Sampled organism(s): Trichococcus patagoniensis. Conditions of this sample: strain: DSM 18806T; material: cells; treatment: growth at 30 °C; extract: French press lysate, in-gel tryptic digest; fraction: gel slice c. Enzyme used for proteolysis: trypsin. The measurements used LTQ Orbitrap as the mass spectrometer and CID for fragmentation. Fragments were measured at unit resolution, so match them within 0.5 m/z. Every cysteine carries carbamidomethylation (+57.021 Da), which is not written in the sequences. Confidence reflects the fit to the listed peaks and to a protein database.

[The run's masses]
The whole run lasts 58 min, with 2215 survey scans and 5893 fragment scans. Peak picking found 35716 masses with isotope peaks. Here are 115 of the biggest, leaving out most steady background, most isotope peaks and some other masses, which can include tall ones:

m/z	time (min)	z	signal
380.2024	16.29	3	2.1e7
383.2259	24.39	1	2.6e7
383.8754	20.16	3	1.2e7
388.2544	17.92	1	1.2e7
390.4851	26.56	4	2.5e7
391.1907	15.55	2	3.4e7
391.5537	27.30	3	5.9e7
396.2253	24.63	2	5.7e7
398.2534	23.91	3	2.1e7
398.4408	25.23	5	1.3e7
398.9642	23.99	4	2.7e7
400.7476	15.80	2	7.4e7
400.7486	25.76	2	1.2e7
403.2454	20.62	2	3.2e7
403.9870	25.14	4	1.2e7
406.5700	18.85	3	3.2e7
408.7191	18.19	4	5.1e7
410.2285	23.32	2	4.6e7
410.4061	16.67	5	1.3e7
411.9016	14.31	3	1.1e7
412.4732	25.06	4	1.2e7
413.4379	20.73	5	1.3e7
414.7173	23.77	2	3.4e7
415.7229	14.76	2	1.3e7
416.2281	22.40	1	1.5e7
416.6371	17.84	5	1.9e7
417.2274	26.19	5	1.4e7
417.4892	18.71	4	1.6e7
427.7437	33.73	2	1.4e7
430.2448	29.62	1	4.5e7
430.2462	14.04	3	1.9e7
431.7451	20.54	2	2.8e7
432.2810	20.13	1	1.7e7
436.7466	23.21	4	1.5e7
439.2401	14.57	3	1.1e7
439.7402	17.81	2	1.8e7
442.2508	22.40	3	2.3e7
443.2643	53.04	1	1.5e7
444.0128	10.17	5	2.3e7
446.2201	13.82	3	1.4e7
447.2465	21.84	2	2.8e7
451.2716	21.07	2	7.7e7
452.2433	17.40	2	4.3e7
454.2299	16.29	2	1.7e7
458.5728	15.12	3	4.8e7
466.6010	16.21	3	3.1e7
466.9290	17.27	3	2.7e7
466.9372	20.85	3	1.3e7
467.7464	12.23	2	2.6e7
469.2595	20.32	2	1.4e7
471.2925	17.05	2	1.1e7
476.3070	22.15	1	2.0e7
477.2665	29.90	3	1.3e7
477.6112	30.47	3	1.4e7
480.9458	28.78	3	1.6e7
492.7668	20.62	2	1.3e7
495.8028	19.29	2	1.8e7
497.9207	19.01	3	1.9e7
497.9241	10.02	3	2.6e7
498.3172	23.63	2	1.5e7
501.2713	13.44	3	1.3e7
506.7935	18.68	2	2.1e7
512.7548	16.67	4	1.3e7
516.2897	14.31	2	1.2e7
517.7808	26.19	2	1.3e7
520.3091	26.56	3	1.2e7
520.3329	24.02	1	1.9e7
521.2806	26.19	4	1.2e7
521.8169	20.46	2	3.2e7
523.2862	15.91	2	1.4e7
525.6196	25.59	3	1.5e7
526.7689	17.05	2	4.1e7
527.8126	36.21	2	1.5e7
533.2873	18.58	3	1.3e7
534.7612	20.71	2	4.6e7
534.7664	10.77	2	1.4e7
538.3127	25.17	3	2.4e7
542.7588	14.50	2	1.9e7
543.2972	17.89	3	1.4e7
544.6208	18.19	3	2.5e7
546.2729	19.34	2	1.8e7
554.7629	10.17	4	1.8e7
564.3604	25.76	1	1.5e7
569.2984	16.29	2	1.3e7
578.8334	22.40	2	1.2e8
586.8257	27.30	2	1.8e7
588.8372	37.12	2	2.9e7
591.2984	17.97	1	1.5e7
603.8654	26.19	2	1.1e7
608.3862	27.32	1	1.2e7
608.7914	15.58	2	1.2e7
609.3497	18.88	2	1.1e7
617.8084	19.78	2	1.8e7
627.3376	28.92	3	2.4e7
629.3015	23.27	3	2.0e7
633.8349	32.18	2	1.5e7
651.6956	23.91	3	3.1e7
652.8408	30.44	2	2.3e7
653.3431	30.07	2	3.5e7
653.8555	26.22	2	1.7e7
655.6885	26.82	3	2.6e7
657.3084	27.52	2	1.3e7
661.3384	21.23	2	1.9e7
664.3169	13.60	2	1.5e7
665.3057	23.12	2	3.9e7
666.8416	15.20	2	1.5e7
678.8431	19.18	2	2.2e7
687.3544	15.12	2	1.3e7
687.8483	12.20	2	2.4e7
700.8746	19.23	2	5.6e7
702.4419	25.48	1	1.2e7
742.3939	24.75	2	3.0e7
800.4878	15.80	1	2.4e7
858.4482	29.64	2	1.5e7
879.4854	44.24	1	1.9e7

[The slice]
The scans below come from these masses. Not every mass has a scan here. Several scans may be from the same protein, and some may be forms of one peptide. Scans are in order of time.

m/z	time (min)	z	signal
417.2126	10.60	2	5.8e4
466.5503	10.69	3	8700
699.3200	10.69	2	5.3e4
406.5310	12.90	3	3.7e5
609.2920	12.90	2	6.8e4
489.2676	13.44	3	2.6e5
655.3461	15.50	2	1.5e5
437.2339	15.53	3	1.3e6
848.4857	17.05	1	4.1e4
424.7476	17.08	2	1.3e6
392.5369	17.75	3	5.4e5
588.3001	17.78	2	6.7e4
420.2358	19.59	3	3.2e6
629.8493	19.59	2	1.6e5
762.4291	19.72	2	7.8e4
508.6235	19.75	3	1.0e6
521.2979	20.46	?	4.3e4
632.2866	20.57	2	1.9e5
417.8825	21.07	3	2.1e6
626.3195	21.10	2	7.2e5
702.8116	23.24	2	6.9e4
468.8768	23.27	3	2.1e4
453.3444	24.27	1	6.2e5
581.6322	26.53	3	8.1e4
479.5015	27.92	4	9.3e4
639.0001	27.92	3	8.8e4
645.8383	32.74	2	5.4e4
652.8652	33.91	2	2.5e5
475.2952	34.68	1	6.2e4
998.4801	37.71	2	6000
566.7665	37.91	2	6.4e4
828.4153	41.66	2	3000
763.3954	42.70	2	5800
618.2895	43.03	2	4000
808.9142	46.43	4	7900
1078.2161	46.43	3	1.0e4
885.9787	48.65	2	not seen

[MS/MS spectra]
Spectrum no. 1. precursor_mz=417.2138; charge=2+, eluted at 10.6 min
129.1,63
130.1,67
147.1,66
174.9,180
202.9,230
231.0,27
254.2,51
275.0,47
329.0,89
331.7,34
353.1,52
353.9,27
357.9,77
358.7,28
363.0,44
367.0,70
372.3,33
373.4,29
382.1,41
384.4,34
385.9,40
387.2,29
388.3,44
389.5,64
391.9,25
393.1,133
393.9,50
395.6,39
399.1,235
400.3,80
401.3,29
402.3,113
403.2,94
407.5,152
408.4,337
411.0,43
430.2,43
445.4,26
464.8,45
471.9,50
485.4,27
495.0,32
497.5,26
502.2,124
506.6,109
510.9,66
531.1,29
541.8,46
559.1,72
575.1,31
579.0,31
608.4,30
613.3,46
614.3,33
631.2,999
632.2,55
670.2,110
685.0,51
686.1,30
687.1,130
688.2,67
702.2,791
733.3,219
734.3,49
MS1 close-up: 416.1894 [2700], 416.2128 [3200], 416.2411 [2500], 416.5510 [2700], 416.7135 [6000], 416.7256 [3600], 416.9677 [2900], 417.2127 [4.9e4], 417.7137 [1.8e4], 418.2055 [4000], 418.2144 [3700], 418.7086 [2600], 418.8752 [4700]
Identified fragments:
ion	m/z
y_1	147.1
y_2	275.0
y_4	502.2
y_5	631.2
y_6	702.2
b_2	202.9
b_5	559.1
b_6	687.1
y_5-H2O	613.3
b_6-NH3	670.2
a_2	174.9
prec-H2O++	408.4
y_5 13C	632.2
b_6 13C	688.2
Putative IDs:
* MAENLQK: 99%
Source protein: Protein translocase subunit SecY (secY, A0A2T5IP83)

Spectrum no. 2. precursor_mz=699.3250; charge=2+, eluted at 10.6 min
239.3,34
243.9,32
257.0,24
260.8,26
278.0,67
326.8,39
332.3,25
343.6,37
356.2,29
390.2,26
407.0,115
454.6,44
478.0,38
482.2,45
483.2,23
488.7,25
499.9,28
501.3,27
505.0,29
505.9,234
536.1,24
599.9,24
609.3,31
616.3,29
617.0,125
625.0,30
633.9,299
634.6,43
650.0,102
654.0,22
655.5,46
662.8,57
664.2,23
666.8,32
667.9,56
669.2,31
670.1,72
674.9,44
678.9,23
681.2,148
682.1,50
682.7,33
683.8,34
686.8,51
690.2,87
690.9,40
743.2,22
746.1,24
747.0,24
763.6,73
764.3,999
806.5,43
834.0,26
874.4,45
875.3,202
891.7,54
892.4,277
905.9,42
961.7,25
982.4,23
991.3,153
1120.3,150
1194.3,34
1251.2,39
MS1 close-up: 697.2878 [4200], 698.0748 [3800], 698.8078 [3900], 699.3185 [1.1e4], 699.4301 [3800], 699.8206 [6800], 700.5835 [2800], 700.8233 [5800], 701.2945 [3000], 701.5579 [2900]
Identified fragments:
ion	m/z
y_3	332.3
y_7	764.3
y_8	892.4
y_9	991.3
y_10	1120.3
b_2	278.0
b_3	407.0
b_4	505.9
b_5	633.9
b_10	1194.3
b_11	1251.2
y_6-NH3	650.0
y_8-H2O	874.4
y_8-NH3	875.3
b_5-NH3	617.0
a_4	478.0
prec-H2O++	690.2
Putative IDs:
* YNEVQPTM(ox)SQGK: 99%
Source protein: Ribonuclease HIII (rnhC, A0A2T5IKL4)

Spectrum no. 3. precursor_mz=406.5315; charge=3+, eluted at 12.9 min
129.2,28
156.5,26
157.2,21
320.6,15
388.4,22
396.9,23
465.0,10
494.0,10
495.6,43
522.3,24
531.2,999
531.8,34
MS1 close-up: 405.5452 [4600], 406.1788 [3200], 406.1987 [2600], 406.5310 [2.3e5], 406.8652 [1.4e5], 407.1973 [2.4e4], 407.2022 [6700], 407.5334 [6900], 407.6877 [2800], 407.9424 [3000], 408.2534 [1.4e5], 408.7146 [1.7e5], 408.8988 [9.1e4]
Identified fragments:
ion	m/z
y_9++	495.6
y_10++	531.2
b_2	157.2
y_10-H2O++	522.3
Putative IDs:
* GVASHGMICSAK: 90%
Source protein: tRNA-binding protein (C8U37_10147, A0A2T5IQW1)

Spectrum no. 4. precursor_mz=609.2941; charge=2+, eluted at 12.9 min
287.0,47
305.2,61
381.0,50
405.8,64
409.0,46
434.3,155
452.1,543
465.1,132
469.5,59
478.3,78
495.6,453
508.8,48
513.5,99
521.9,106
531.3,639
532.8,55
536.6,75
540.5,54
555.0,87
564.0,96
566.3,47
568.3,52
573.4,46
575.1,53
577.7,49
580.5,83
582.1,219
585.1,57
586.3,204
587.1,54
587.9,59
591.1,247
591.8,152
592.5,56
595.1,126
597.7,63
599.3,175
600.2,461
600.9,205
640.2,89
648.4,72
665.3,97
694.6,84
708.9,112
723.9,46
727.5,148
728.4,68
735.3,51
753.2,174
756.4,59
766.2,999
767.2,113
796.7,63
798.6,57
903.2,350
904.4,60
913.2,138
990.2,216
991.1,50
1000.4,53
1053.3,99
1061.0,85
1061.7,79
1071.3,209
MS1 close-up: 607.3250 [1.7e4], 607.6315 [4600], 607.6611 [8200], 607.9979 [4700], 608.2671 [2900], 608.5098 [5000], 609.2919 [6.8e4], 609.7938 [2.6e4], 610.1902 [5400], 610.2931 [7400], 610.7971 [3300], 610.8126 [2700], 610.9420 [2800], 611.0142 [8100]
Identified fragments:
ion	m/z
y_4	465.1
y_7	766.2
y_8	903.2
y_9	990.2
y_9++	495.6
y_10++	531.3
y_11++	580.5
b_5	452.1
b_7	640.2
b_8	753.2
b_9	913.2
b_11	1071.3
b_8-H2O	735.3
b_11-H2O	1053.3
prec-H2O++	600.2
y_7 13C	767.2
y_8 13C	904.4
y_9 13C	991.1
Putative IDs:
* GVASHGMICSAK: 99%
Source protein: tRNA-binding protein (C8U37_10147, A0A2T5IQW1)

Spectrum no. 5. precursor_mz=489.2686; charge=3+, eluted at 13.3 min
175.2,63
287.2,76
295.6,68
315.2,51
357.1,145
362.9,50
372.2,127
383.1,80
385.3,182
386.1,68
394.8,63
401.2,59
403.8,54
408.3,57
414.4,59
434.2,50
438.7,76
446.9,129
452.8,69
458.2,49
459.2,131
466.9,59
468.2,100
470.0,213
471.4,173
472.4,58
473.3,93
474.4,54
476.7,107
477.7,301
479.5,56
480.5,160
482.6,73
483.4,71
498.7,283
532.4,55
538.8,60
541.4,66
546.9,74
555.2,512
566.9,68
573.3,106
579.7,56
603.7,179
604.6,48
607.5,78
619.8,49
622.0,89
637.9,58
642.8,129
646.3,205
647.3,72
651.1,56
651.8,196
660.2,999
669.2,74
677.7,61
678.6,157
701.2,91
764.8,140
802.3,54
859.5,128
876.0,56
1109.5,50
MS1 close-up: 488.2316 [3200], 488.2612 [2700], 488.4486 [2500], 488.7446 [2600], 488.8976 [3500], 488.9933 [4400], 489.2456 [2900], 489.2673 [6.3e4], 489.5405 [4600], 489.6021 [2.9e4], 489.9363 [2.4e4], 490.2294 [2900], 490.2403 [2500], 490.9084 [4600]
Identified fragments:
ion	m/z
y_3	357.1
y_5	607.5
y_6	678.6
y_7++	383.1
y_12++	619.8
b_3	315.2
b_4	372.2
b_5	459.2
b_6	573.3
b_7	701.2
b_8++	394.8
b_9	859.5
b_10++	498.7
b_11	1109.5
b_12++	603.7
b_13++	660.2
b_11++ or b_6-H2O	555.2
b_13-NH3++ or b_13-H2O++	651.8
Putative IDs:
* RASGSNQSAHLPLK: 99%
Source protein: Protein translocase subunit SecY (secY, A0A2T5IP83)

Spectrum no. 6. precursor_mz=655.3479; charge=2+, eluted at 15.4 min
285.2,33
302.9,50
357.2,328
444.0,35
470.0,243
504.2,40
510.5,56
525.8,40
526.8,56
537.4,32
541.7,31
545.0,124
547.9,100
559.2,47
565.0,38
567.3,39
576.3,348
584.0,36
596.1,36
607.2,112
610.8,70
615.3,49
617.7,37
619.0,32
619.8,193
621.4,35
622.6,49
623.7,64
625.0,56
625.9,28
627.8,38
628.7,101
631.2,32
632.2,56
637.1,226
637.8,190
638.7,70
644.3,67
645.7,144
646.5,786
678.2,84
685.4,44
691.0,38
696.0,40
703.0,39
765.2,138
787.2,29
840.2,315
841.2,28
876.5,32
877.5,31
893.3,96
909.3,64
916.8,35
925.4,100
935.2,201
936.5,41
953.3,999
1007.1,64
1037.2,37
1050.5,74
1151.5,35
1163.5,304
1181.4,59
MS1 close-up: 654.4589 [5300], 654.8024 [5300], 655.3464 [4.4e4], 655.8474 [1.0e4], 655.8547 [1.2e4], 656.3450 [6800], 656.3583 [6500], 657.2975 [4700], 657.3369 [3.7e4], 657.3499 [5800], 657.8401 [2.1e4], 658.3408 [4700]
Against scan 5, this peptide measures about 156.10 Da lighter. Shared peaks include that scan's y_3, y_5, y_6 and y_12++. Moved by the same mass: that scan's b_5 to 302.9 (b_4 here), b_7 to 545.0 (b_6 here), b_11 to 953.3 (b_10 here).
Identified fragments:
ion	m/z
y_3	357.2
y_4	470.0
y_5	607.2
y_6	678.2
y_7	765.2
y_8	893.3
y_9++	504.2
y_10++	547.9
y_11	1151.5
y_11++	576.3
y_12++	619.8
b_4	302.9
b_6	545.0
b_7	632.2
b_9	840.2
b_10	953.3
b_12	1163.5
b_10-H2O	935.2
prec-H2O++	646.5
b_9 13C	841.2
Putative IDs:
* ASGSNQSAHLPLK: 99%
Source protein: Protein translocase subunit SecY (secY, A0A2T5IP83)

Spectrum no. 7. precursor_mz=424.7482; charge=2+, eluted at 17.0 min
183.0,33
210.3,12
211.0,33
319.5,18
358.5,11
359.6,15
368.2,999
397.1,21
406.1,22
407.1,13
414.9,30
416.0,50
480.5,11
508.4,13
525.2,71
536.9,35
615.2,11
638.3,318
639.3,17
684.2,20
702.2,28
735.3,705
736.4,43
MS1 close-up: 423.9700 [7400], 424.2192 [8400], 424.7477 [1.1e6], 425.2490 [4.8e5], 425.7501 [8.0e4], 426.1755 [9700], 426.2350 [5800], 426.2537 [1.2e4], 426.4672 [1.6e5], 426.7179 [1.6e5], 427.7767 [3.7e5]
Identified fragments:
ion	m/z
y_3	397.1
y_4	525.2
y_5	638.3
y_6	735.3
y_6++	368.2
b_2	211.0
b_5	615.2
b_6	702.2
a_2	183.0
y_5 13C	639.3
y_6 13C	736.4
Putative IDs:
* IPIQYSK: 99%
Source protein: Protein translocase subunit SecY (secY, A0A2T5IP83)

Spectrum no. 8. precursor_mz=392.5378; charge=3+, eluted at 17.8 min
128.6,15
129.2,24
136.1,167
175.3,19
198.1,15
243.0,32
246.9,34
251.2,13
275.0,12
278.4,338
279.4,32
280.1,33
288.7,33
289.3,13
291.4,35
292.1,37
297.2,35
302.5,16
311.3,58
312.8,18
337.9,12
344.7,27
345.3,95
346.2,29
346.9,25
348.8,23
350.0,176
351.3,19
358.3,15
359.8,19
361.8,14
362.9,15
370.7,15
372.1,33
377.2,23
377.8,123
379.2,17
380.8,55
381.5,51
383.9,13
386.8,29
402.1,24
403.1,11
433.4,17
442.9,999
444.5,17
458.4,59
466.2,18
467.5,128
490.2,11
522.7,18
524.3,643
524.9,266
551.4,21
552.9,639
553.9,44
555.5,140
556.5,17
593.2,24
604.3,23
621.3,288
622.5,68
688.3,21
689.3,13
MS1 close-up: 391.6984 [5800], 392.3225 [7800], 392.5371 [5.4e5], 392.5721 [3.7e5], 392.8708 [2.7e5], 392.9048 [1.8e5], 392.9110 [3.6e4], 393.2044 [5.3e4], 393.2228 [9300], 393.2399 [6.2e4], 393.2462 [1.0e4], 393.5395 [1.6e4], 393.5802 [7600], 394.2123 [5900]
Identified fragments:
ion	m/z
y_4	551.4
y_5	688.3
y_5++	344.7
y_7++	442.9
y_8++	524.3
y_8+++	350.0
y_9++	552.9
b_2	129.2
b_3	292.1
imm. Y	136.1
Putative IDs:
* AGYPVHVYNR: 99%
Source protein: 3-hydroxyisobutyrate dehydrogenase (C8U37_10194, A0A2T5IR08)

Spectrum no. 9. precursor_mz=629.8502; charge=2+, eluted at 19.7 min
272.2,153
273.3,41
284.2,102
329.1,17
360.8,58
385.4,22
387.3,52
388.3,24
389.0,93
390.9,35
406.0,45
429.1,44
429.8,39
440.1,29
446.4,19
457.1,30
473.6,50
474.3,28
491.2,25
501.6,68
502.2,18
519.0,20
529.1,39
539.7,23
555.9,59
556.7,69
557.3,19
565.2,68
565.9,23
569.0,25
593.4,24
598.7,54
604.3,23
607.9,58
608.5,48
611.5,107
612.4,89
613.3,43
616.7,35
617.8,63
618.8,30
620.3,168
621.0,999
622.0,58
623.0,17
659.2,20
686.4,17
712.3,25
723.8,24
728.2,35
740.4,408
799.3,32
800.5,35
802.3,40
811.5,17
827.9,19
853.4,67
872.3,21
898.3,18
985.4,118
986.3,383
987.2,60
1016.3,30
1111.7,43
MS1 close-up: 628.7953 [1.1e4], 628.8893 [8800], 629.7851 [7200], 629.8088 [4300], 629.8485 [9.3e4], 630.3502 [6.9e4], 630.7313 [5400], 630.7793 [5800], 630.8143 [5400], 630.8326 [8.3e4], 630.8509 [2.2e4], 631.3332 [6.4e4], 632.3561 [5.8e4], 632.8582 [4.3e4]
Identified fragments:
ion	m/z
y_4	457.1
y_7	740.4
y_8	853.4
b_4	406.0
b_8	802.3
y_4-NH3	440.1
b_4-NH3	389.0
a_5	491.2
prec-H2O++	621.0
Putative IDs:
* QGGYIPSVRPGK: 99%
Source protein: Protein translocase subunit SecY (secY, A0A2T5IP83)

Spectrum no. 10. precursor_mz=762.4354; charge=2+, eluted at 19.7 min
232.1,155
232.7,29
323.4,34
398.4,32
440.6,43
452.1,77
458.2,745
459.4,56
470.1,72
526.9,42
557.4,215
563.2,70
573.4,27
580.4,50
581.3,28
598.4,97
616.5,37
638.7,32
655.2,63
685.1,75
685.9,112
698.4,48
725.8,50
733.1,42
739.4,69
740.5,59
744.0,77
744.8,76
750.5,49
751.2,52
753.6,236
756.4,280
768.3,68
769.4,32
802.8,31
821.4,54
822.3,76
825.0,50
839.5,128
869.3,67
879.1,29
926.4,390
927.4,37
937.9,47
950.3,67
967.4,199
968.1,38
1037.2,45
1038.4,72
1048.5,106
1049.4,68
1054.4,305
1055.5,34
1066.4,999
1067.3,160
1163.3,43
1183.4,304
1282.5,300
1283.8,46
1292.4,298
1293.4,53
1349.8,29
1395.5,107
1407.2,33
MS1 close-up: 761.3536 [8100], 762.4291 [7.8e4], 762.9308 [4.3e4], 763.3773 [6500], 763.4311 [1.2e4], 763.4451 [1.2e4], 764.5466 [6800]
Identified fragments:
ion	m/z
y_2	232.1
y_4	458.2
y_5	557.4
y_6	685.1
y_7	756.4
y_8	869.3
y_9	926.4
y_10	1054.4
y_11	1183.4
y_12	1282.5
y_13	1395.5
y_13++	698.4
b_4	470.1
b_5	598.4
b_6	655.2
b_7	768.3
b_8	839.5
b_9	967.4
b_10	1066.4
b_12	1292.4
b_4-H2O	452.1
b_7-NH3	751.2
b_8-H2O	821.4
b_8-NH3	822.3
b_9-NH3	950.3
b_10-H2O	1048.5
a_10	1038.4
b_7 13C	769.4
y_9 13C	927.4
y_10 13C	1055.5
b_10 13C	1067.3
b_12 13C	1293.4
Putative IDs:
* KIVEQGIAQVPEGR: 99%
Source protein: Amino acid/amide ABC transporter ATP-binding protein 2 (HAAT family) (C8U37_106105, A0A2T5IMB4)

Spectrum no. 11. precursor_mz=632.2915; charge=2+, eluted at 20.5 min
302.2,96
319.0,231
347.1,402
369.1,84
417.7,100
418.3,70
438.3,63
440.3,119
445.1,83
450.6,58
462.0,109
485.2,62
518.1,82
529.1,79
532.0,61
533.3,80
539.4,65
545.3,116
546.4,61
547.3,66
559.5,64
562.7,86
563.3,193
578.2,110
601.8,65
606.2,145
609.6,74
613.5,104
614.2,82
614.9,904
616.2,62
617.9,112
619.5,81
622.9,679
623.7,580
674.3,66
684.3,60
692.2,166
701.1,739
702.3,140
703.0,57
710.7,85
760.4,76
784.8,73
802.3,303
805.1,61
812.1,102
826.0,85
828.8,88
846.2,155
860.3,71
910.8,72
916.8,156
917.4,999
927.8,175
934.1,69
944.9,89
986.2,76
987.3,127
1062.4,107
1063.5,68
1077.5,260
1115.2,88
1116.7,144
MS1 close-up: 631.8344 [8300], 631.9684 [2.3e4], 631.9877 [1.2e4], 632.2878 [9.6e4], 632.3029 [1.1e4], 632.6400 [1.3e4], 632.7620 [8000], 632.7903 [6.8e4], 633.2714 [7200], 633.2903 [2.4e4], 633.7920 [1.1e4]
Identified fragments:
ion	m/z
y_4	418.3
y_5	533.3
y_7	701.1
y_8	802.3
y_9	917.4
y_10	1077.5
y_10++	539.4
b_2	347.1
b_3	462.0
b_4	563.3
b_7	846.2
y_7-NH3	684.3
y_3 or a_2	319.0
prec-H2O++	622.9
y_7 13C	702.3
Putative IDs:
* WCDTPADVTAK: 99%
Source protein: 3-hydroxyisobutyrate dehydrogenase (C8U37_10194, A0A2T5IR08)

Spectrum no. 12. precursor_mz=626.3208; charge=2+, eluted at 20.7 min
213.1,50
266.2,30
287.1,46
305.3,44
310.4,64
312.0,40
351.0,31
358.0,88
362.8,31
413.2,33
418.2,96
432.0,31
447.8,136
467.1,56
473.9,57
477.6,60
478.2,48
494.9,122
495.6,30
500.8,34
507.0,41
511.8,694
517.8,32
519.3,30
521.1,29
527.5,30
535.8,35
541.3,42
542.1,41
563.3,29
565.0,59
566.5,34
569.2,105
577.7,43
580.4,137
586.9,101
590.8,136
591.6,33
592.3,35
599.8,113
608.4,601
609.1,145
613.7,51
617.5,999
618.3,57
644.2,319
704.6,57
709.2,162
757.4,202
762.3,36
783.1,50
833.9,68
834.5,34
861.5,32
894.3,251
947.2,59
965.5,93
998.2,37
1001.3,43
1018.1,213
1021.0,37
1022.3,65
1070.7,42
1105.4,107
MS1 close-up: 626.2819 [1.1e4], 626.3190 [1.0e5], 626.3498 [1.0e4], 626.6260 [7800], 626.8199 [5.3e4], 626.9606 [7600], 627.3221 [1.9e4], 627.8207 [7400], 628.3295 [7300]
Identified fragments:
ion	m/z
y_4	418.2
y_6	644.2
y_7	757.4
y_8	894.3
y_8++	447.8
y_9	965.5
y_10	1022.3
y_10++	511.8
y_11++	569.2
b_4	358.0
b_5	494.9
b_6	608.4
b_9	947.2
b_10	1018.1
b_11	1105.4
b_10-NH3	1001.3
a_5	467.1
prec-H2O++	617.5
Putative IDs:
* NDGAHLPELASK: 99%
Source protein: Carbon starvation protein CstA (C8U37_12813, A0A2T5I9I1)

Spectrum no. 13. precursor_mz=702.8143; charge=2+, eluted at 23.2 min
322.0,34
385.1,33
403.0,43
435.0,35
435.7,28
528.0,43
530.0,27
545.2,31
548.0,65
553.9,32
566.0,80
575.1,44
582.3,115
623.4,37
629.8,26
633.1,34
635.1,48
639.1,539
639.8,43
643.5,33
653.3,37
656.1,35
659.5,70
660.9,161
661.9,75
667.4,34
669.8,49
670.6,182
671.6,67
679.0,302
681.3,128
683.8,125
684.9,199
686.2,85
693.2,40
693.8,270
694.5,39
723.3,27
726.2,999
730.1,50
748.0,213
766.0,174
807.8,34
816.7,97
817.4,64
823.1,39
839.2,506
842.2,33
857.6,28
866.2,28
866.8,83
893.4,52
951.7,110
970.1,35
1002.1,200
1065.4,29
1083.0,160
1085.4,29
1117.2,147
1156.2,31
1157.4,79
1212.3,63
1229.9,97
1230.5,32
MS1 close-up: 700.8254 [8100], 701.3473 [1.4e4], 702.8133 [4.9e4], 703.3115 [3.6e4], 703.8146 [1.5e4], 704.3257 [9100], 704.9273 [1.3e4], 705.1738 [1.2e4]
Identified fragments:
ion	m/z
y_2	322.0
y_3	435.0
y_4	582.3
y_5	639.1
y_6	726.2
y_7	839.2
y_8	1002.1
y_9	1117.2
b_4	403.0
b_5	566.0
b_6	679.0
b_7	766.0
b_8	823.1
b_9	970.1
b_10	1083.0
b_4-H2O	385.1
b_5-H2O	548.0
b_6-H2O	660.9
b_7-H2O	748.0
b_10-H2O	1065.4
b_11-H2O	1212.3
prec-H2O++	693.8
b_6-H2O 13C	661.9
Putative IDs:
* GTEDYISGM(ox)IM(ox)R: 99%
Source protein: Protein translocase subunit SecY (secY, A0A2T5IP83)

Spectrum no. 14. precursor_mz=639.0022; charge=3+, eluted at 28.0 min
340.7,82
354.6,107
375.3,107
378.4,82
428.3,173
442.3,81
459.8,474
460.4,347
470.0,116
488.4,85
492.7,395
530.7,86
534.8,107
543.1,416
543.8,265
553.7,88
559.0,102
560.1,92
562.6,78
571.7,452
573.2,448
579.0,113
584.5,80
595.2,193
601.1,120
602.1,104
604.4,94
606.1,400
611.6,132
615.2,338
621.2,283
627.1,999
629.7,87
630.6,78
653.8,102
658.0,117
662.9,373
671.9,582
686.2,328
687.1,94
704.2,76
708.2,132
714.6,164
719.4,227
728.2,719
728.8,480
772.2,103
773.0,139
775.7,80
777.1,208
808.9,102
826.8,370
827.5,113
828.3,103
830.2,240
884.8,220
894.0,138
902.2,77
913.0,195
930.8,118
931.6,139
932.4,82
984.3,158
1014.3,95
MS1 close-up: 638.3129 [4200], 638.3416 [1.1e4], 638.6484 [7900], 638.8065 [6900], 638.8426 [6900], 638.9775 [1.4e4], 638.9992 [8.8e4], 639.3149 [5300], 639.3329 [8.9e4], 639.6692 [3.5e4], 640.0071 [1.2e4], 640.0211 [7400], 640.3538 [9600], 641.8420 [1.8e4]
Identified fragments:
ion	m/z
y_5	573.2
y_6	686.2
y_8	830.2
y_10++	530.7
y_11++	604.4
y_13++	704.2
y_16++	894.0
b_5	579.0
b_6	708.2
b_6++	354.6
b_7++	428.3
b_8	984.3
b_8++	492.7
b_9++	543.1
b_10++	571.7
b_11++	615.2
b_12++	671.9
b_13++	728.2
b_14++	777.1
b_10-H2O++	562.6
b_12-H2O++	662.9
b_16++ or y_16-H2O++	884.8
y_6 13C	687.1
Putative IDs:
* KIEHAEFETGSLLPSEK: 99%
Source protein: Trehalose operon repressor (C8U37_11343, A0A2T5III5)

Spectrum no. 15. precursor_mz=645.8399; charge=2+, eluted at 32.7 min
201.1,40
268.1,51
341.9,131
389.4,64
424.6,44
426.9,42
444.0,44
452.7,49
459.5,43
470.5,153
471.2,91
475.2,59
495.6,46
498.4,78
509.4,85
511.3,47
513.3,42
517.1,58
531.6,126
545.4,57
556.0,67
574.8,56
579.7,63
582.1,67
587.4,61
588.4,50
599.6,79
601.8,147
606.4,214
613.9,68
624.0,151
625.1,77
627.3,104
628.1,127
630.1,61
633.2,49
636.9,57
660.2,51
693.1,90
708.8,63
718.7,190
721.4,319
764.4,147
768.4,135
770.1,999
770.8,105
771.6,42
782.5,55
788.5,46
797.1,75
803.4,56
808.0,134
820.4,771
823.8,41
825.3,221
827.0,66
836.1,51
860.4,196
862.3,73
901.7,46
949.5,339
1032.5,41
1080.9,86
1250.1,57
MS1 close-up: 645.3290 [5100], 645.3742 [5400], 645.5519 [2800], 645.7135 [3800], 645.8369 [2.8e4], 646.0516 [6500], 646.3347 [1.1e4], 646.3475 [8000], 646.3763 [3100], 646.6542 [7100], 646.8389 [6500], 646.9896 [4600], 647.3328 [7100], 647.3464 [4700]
Identified fragments:
ion	m/z
y_4	509.4
y_7	820.4
y_8	949.5
b_4	471.2
b_7	782.5
y_7-NH3	803.4
b_7-H2O	764.4
a_2	201.1
prec-H2O++	636.9
Putative IDs:
* DLIEPTLGNYR: 99%
Source protein: Rgg/GadR/MutR family transcriptional activator (C8U37_11726, A0A2T5IF12)

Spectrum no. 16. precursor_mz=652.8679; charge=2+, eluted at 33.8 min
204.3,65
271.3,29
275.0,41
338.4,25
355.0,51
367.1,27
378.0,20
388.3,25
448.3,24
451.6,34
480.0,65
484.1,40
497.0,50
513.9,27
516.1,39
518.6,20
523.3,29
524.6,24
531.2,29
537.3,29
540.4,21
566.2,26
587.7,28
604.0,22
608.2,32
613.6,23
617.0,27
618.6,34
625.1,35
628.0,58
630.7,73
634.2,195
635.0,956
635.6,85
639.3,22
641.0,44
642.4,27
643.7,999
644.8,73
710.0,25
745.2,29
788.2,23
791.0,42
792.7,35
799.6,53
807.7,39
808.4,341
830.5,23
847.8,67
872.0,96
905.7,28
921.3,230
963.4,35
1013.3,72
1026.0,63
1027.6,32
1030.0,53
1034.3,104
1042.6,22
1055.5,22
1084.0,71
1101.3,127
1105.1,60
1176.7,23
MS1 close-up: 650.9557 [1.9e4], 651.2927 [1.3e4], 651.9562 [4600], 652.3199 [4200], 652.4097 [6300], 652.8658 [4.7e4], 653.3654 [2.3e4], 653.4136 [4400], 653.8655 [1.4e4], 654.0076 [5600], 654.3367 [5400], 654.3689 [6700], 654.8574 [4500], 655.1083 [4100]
Identified fragments:
ion	m/z
y_3	275.0
y_5	516.1
y_7	808.4
y_8	921.3
y_9	1034.3
b_5	497.0
b_10	1101.3
b_4-NH3	367.1
b_5-NH3	480.0
b_9-NH3	1013.3
prec-H2O++	643.7
Putative IDs:
* QAALLYEQLAGK: 99%
Source protein: 3-hydroxyisobutyrate dehydrogenase (C8U37_10194, A0A2T5IR08)

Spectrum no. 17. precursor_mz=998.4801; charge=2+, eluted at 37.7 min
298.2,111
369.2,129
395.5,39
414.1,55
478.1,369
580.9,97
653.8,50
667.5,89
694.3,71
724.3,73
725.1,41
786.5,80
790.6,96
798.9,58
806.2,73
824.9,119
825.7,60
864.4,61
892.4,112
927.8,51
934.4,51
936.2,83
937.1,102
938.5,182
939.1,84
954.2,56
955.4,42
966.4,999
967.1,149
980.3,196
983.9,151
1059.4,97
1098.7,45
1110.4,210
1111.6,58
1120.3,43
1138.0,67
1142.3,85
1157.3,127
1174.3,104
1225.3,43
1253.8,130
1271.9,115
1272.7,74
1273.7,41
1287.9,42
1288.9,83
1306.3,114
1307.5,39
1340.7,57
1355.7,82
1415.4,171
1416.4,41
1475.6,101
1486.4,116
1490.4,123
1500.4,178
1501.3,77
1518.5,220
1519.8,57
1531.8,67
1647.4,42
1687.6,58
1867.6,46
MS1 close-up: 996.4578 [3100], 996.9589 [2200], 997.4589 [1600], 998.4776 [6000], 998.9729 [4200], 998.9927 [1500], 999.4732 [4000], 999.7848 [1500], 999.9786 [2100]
Identified fragments:
ion	m/z
y_4	478.1
y_6	724.3
y_9	1059.4
y_10	1174.3
y_12	1415.4
y_13	1486.4
y_16++	892.4
b_6	580.9
b_7	694.3
b_9	937.1
b_11	1157.3
b_14	1518.5
y_17-NH3	1867.6
b_14-H2O	1500.4
a_10	966.4
a_14	1490.4
y_6 13C	725.1
y_12 13C	1416.4
b_14-H2O 13C	1501.3
Putative IDs:
* (pyro)-QTPAEALKDGYDFVPM(ox)SK: 99%
Source protein: Carbon starvation protein CstA (C8U37_12813, A0A2T5I9I1)

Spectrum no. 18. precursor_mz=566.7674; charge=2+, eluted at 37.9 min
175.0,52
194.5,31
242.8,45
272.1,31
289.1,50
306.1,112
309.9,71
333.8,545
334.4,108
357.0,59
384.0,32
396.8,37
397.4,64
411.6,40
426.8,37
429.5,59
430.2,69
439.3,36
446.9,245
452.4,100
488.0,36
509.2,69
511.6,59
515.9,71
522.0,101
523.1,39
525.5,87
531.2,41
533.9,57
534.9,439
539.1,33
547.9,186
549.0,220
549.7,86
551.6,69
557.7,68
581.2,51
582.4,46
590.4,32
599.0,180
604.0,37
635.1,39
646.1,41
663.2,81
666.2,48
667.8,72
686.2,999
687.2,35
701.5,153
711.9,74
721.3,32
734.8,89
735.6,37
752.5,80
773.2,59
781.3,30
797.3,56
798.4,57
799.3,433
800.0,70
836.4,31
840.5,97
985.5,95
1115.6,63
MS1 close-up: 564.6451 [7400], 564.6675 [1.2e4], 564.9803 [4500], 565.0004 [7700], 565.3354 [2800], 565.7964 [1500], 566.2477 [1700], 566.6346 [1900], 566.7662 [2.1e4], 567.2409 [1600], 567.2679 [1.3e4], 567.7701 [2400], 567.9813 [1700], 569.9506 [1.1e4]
Identified fragments:
ion	m/z
y_1	175.0
y_2	289.1
y_3	452.4
y_4	599.0
y_5	686.2
y_6	799.3
y_7	985.5
b_2	333.8
b_3	446.9
y_2-NH3	272.1
y_6-H2O	781.3
b_5-H2O	663.2
a_2	306.1
y_5 13C	687.2
Putative IDs:
* M(ox)WLSFYNR: 99%
Source protein: tRNA-binding protein (C8U37_10147, A0A2T5IQW1)

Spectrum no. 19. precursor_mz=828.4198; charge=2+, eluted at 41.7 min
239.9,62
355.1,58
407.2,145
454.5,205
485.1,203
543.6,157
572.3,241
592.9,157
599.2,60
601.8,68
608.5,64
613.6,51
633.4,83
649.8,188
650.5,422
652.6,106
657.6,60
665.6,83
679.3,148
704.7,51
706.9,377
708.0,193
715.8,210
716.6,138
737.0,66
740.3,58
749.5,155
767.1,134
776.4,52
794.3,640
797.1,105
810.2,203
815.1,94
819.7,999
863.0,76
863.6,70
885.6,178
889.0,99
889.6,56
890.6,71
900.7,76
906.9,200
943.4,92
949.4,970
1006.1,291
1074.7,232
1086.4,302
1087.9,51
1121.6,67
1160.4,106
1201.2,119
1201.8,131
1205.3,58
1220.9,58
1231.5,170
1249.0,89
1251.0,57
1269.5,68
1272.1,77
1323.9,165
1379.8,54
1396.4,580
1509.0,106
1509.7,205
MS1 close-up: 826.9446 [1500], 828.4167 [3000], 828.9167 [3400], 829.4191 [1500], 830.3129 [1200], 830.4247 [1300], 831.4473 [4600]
Identified fragments:
ion	m/z
y_3	407.2
y_5	650.5
y_6	749.5
y_8	949.4
y_9	1086.4
y_9++	543.6
y_10	1201.2
y_11++	665.6
b_6	706.9
b_7	794.3
b_12	1396.4
b_13	1509.7
b_11-H2O	1231.5
a_6	679.3
prec-H2O++	819.7
b_6 13C	708.0
Putative IDs:
* (pyro)-QITEDHSLVNEFIK: 99%
Source protein: protein-serine/threonine phosphatase (C8U37_101262, A0A2T5IRH3)

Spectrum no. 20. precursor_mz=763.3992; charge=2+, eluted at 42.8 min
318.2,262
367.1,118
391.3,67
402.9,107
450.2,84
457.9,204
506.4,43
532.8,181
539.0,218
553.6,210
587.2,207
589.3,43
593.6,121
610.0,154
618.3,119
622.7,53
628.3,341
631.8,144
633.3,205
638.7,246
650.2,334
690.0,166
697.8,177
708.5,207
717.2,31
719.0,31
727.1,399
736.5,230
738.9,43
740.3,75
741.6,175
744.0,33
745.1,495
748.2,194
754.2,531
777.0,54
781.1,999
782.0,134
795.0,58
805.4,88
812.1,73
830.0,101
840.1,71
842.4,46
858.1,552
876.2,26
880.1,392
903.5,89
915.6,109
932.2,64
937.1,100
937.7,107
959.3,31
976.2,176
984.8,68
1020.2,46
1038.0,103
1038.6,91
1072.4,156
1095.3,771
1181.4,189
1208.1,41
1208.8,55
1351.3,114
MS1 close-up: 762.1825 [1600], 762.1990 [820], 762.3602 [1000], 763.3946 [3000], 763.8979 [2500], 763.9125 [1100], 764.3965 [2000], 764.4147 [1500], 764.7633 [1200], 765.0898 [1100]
Identified fragments:
ion	m/z
y_6	650.2
y_7	781.1
y_7++	391.3
y_8	880.1
y_9	937.1
y_11	1095.3
b_3	318.2
b_6	589.3
b_8	745.1
b_9	876.2
b_14	1351.3
b_7-H2O	628.3
b_8-H2O	727.1
b_9-H2O	858.1
a_8	717.2
prec-H2O++	754.2
y_7 13C	782.0
Putative IDs:
* IGFIGTGVMGSSMIR: 99%
Source protein: 3-hydroxyisobutyrate dehydrogenase (C8U37_10194, A0A2T5IR08)

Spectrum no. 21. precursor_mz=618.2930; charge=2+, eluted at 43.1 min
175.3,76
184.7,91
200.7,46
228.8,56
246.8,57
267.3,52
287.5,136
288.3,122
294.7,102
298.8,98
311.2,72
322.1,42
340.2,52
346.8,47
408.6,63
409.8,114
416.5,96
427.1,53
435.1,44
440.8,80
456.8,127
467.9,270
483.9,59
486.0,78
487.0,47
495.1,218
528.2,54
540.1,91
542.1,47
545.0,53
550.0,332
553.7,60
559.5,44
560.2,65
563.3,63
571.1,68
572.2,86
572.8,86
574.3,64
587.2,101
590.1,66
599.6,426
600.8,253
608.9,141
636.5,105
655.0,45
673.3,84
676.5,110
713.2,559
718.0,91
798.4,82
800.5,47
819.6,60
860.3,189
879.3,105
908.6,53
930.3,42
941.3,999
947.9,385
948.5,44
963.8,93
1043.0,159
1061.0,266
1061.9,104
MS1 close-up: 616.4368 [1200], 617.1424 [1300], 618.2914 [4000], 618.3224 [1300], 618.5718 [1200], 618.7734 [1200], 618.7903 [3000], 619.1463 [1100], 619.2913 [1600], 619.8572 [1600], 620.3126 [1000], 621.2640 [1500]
Identified fragments:
ion	m/z
y_4	550.0
y_5	713.2
y_7	941.3
b_2	294.7
b_3	409.8
b_7	947.9
b_8	1061.0
b_7-H2O	930.3
prec-H2O++	608.9
b_8 13C	1061.9
Putative IDs:
* FFDIYM(ox)DLR: 99%
Source protein: Trehalose operon repressor (C8U37_11343, A0A2T5III5)

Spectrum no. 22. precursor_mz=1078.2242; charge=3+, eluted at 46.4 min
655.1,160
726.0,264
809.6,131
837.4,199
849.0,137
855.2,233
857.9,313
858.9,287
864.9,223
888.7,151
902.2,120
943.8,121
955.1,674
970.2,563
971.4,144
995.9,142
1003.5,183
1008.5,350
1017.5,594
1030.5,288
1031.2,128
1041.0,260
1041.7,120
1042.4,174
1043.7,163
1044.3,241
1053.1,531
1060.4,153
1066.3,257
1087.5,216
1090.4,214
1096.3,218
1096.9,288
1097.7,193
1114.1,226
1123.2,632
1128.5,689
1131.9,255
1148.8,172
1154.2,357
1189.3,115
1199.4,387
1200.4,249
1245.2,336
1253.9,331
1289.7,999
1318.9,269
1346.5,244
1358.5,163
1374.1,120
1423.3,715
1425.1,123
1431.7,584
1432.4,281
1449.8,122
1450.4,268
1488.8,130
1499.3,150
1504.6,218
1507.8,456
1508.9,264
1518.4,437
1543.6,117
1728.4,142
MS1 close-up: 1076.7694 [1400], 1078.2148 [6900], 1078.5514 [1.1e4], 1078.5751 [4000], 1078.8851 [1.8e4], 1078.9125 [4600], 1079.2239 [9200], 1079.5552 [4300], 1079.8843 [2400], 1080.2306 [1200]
Identified fragments:
ion	m/z
y_7	655.1
y_9	855.2
y_10	970.2
y_12	1128.5
y_13	1199.4
y_14	1346.5
y_16	1504.6
y_17++	809.6
y_18++	857.9
y_23++	1154.2
y_26++	1318.9
y_28++	1431.7
b_14	1518.4
b_16++	864.9
b_18++	943.8
b_19++	1017.5
b_20++	1053.1
b_21++	1096.3
b_22++	1131.9
b_23++	1189.3
b_24++	1253.9
b_25++	1289.7
b_28++	1423.3
b_30++	1507.8
b_31++	1543.6
b_19-H2O++	1008.5
b_21-H2O++	1087.5
y_8 or y_22-H2O+++	726.0
y_27-H2O++ or b_27++	1374.1
y_10 13C	971.4
y_13 13C	1200.4
Putative IDs:
* AALDPESELLNDHLPIGTFASADEAPAVAVAK: 99%
Source protein: Carbon starvation protein CstA (C8U37_12813, A0A2T5I9I1)

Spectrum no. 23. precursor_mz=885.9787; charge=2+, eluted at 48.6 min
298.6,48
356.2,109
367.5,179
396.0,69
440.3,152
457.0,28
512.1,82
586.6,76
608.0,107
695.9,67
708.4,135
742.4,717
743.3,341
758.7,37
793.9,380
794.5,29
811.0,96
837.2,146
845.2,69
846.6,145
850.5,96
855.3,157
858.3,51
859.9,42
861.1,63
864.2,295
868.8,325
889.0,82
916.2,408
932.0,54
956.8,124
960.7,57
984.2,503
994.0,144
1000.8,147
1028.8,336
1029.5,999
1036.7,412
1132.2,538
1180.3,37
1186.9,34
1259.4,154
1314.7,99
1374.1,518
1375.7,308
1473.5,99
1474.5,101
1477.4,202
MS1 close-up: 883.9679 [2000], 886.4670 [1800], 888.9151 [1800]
Identified fragments:
ion	m/z
y_3	457.0
y_6	742.4
y_7	855.3
y_8	984.2
y_10	1259.4
y_12	1473.5
y_13++	793.9
y_14++	850.5
b_5	512.1
b_8	916.2
b_9	1029.5
b_12	1314.7
b_13	1477.4
y_7-H2O	837.2
y_6 13C	743.3
y_12 13C	1474.5
Putative IDs:
* AILVDQFELPSTYFK: 90%
Source protein: Ribonuclease HIII (rnhC, A0A2T5IKL4)

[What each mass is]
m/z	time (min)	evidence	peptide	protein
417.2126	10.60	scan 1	MAENLQK	secY
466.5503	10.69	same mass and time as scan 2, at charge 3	YNEVQPTM(ox)SQGK	rnhC
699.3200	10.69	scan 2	YNEVQPTM(ox)SQGK	rnhC
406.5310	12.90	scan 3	GVASHGMICSAK	tRNA-binding protein (A0A2T5IQW1)
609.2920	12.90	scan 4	GVASHGMICSAK	tRNA-binding protein (A0A2T5IQW1)
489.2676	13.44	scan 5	RASGSNQSAHLPLK	secY
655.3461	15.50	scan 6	ASGSNQSAHLPLK	secY
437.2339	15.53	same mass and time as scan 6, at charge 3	ASGSNQSAHLPLK	secY
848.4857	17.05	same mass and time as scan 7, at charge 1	IPIQYSK	secY
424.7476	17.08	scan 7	IPIQYSK	secY
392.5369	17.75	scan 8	AGYPVHVYNR	3-hydroxyisobutyrate dehydrogenase (A0A2T5IR08)
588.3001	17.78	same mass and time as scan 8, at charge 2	AGYPVHVYNR	3-hydroxyisobutyrate dehydrogenase (A0A2T5IR08)
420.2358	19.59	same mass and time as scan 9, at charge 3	QGGYIPSVRPGK	secY
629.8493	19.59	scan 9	QGGYIPSVRPGK	secY
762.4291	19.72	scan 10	KIVEQGIAQVPEGR	Amino acid/amide ABC transporter ATP-binding protein 2 (HAAT family) (A0A2T5IMB4)
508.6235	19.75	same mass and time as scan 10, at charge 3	KIVEQGIAQVPEGR	Amino acid/amide ABC transporter ATP-binding protein 2 (HAAT family) (A0A2T5IMB4)
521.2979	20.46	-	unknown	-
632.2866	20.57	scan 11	WCDTPADVTAK	3-hydroxyisobutyrate dehydrogenase (A0A2T5IR08)
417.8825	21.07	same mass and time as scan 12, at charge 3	NDGAHLPELASK	Carbon starvation protein CstA (A0A2T5I9I1)
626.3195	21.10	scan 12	NDGAHLPELASK	Carbon starvation protein CstA (A0A2T5I9I1)
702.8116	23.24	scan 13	GTEDYISGM(ox)IM(ox)R	secY
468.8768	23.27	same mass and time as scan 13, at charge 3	GTEDYISGM(ox)IM(ox)R	secY
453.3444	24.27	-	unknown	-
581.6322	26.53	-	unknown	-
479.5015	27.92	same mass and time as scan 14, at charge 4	KIEHAEFETGSLLPSEK	Trehalose operon repressor (A0A2T5III5)
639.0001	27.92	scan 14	KIEHAEFETGSLLPSEK	Trehalose operon repressor (A0A2T5III5)
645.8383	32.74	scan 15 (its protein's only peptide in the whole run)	DLIEPTLGNYR	Rgg/GadR/MutR family transcriptional activator (A0A2T5IF12) (rests on one peptide)
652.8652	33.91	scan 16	QAALLYEQLAGK	3-hydroxyisobutyrate dehydrogenase (A0A2T5IR08)
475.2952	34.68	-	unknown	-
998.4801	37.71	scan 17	(pyro)-QTPAEALKDGYDFVPM(ox)SK	Carbon starvation protein CstA (A0A2T5I9I1)
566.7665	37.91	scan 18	M(ox)WLSFYNR	tRNA-binding protein (A0A2T5IQW1)
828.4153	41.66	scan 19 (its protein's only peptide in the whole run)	(pyro)-QITEDHSLVNEFIK	protein-serine/threonine phosphatase (A0A2T5IRH3) (rests on one peptide)
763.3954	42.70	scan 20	IGFIGTGVMGSSMIR	3-hydroxyisobutyrate dehydrogenase (A0A2T5IR08)
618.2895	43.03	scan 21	FFDIYM(ox)DLR	Trehalose operon repressor (A0A2T5III5)
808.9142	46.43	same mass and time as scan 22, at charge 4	AALDPESELLNDHLPIGTFASADEAPAVAVAK	Carbon starvation protein CstA (A0A2T5I9I1)
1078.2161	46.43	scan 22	AALDPESELLNDHLPIGTFASADEAPAVAVAK	Carbon starvation protein CstA (A0A2T5I9I1)
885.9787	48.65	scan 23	AILVDQFELPSTYFK	rnhC

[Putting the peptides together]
- Scans 1, 5, 6, 7, 9 and 13: 6 peptides of Protein translocase subunit SecY (secY, A0A2T5IP83). These scans cover residues 241-261 and 336-366 of its 430 residues.
- Scans 2 and 23: 2 peptides of Ribonuclease HIII (rnhC, A0A2T5IKL4). These scans cover residues 171-182 and 206-220 of its 316 residues.
- Scans 3, 4 and 18: 2 peptides of tRNA-binding protein (C8U37_10147, A0A2T5IQW1). These scans cover residues 1-8 and 165-176 of its 204 residues.
- Scans 8, 11, 16 and 20: 4 peptides of 3-hydroxyisobutyrate dehydrogenase (C8U37_10194, A0A2T5IR08). These scans cover residues 4-18, 23-32, 47-57 and 260-271 of its 288 residues.
- Scans 12, 17 and 22: 3 peptides of Carbon starvation protein CstA (C8U37_12813, A0A2T5I9I1). These scans cover residues 33-50, 106-117 and 470-501 of its 501 residues.
- Scans 14 and 21: 2 peptides of Trehalose operon repressor (C8U37_11343, A0A2T5III5). These scans cover residues 4-12 and 14-30 of its 238 residues.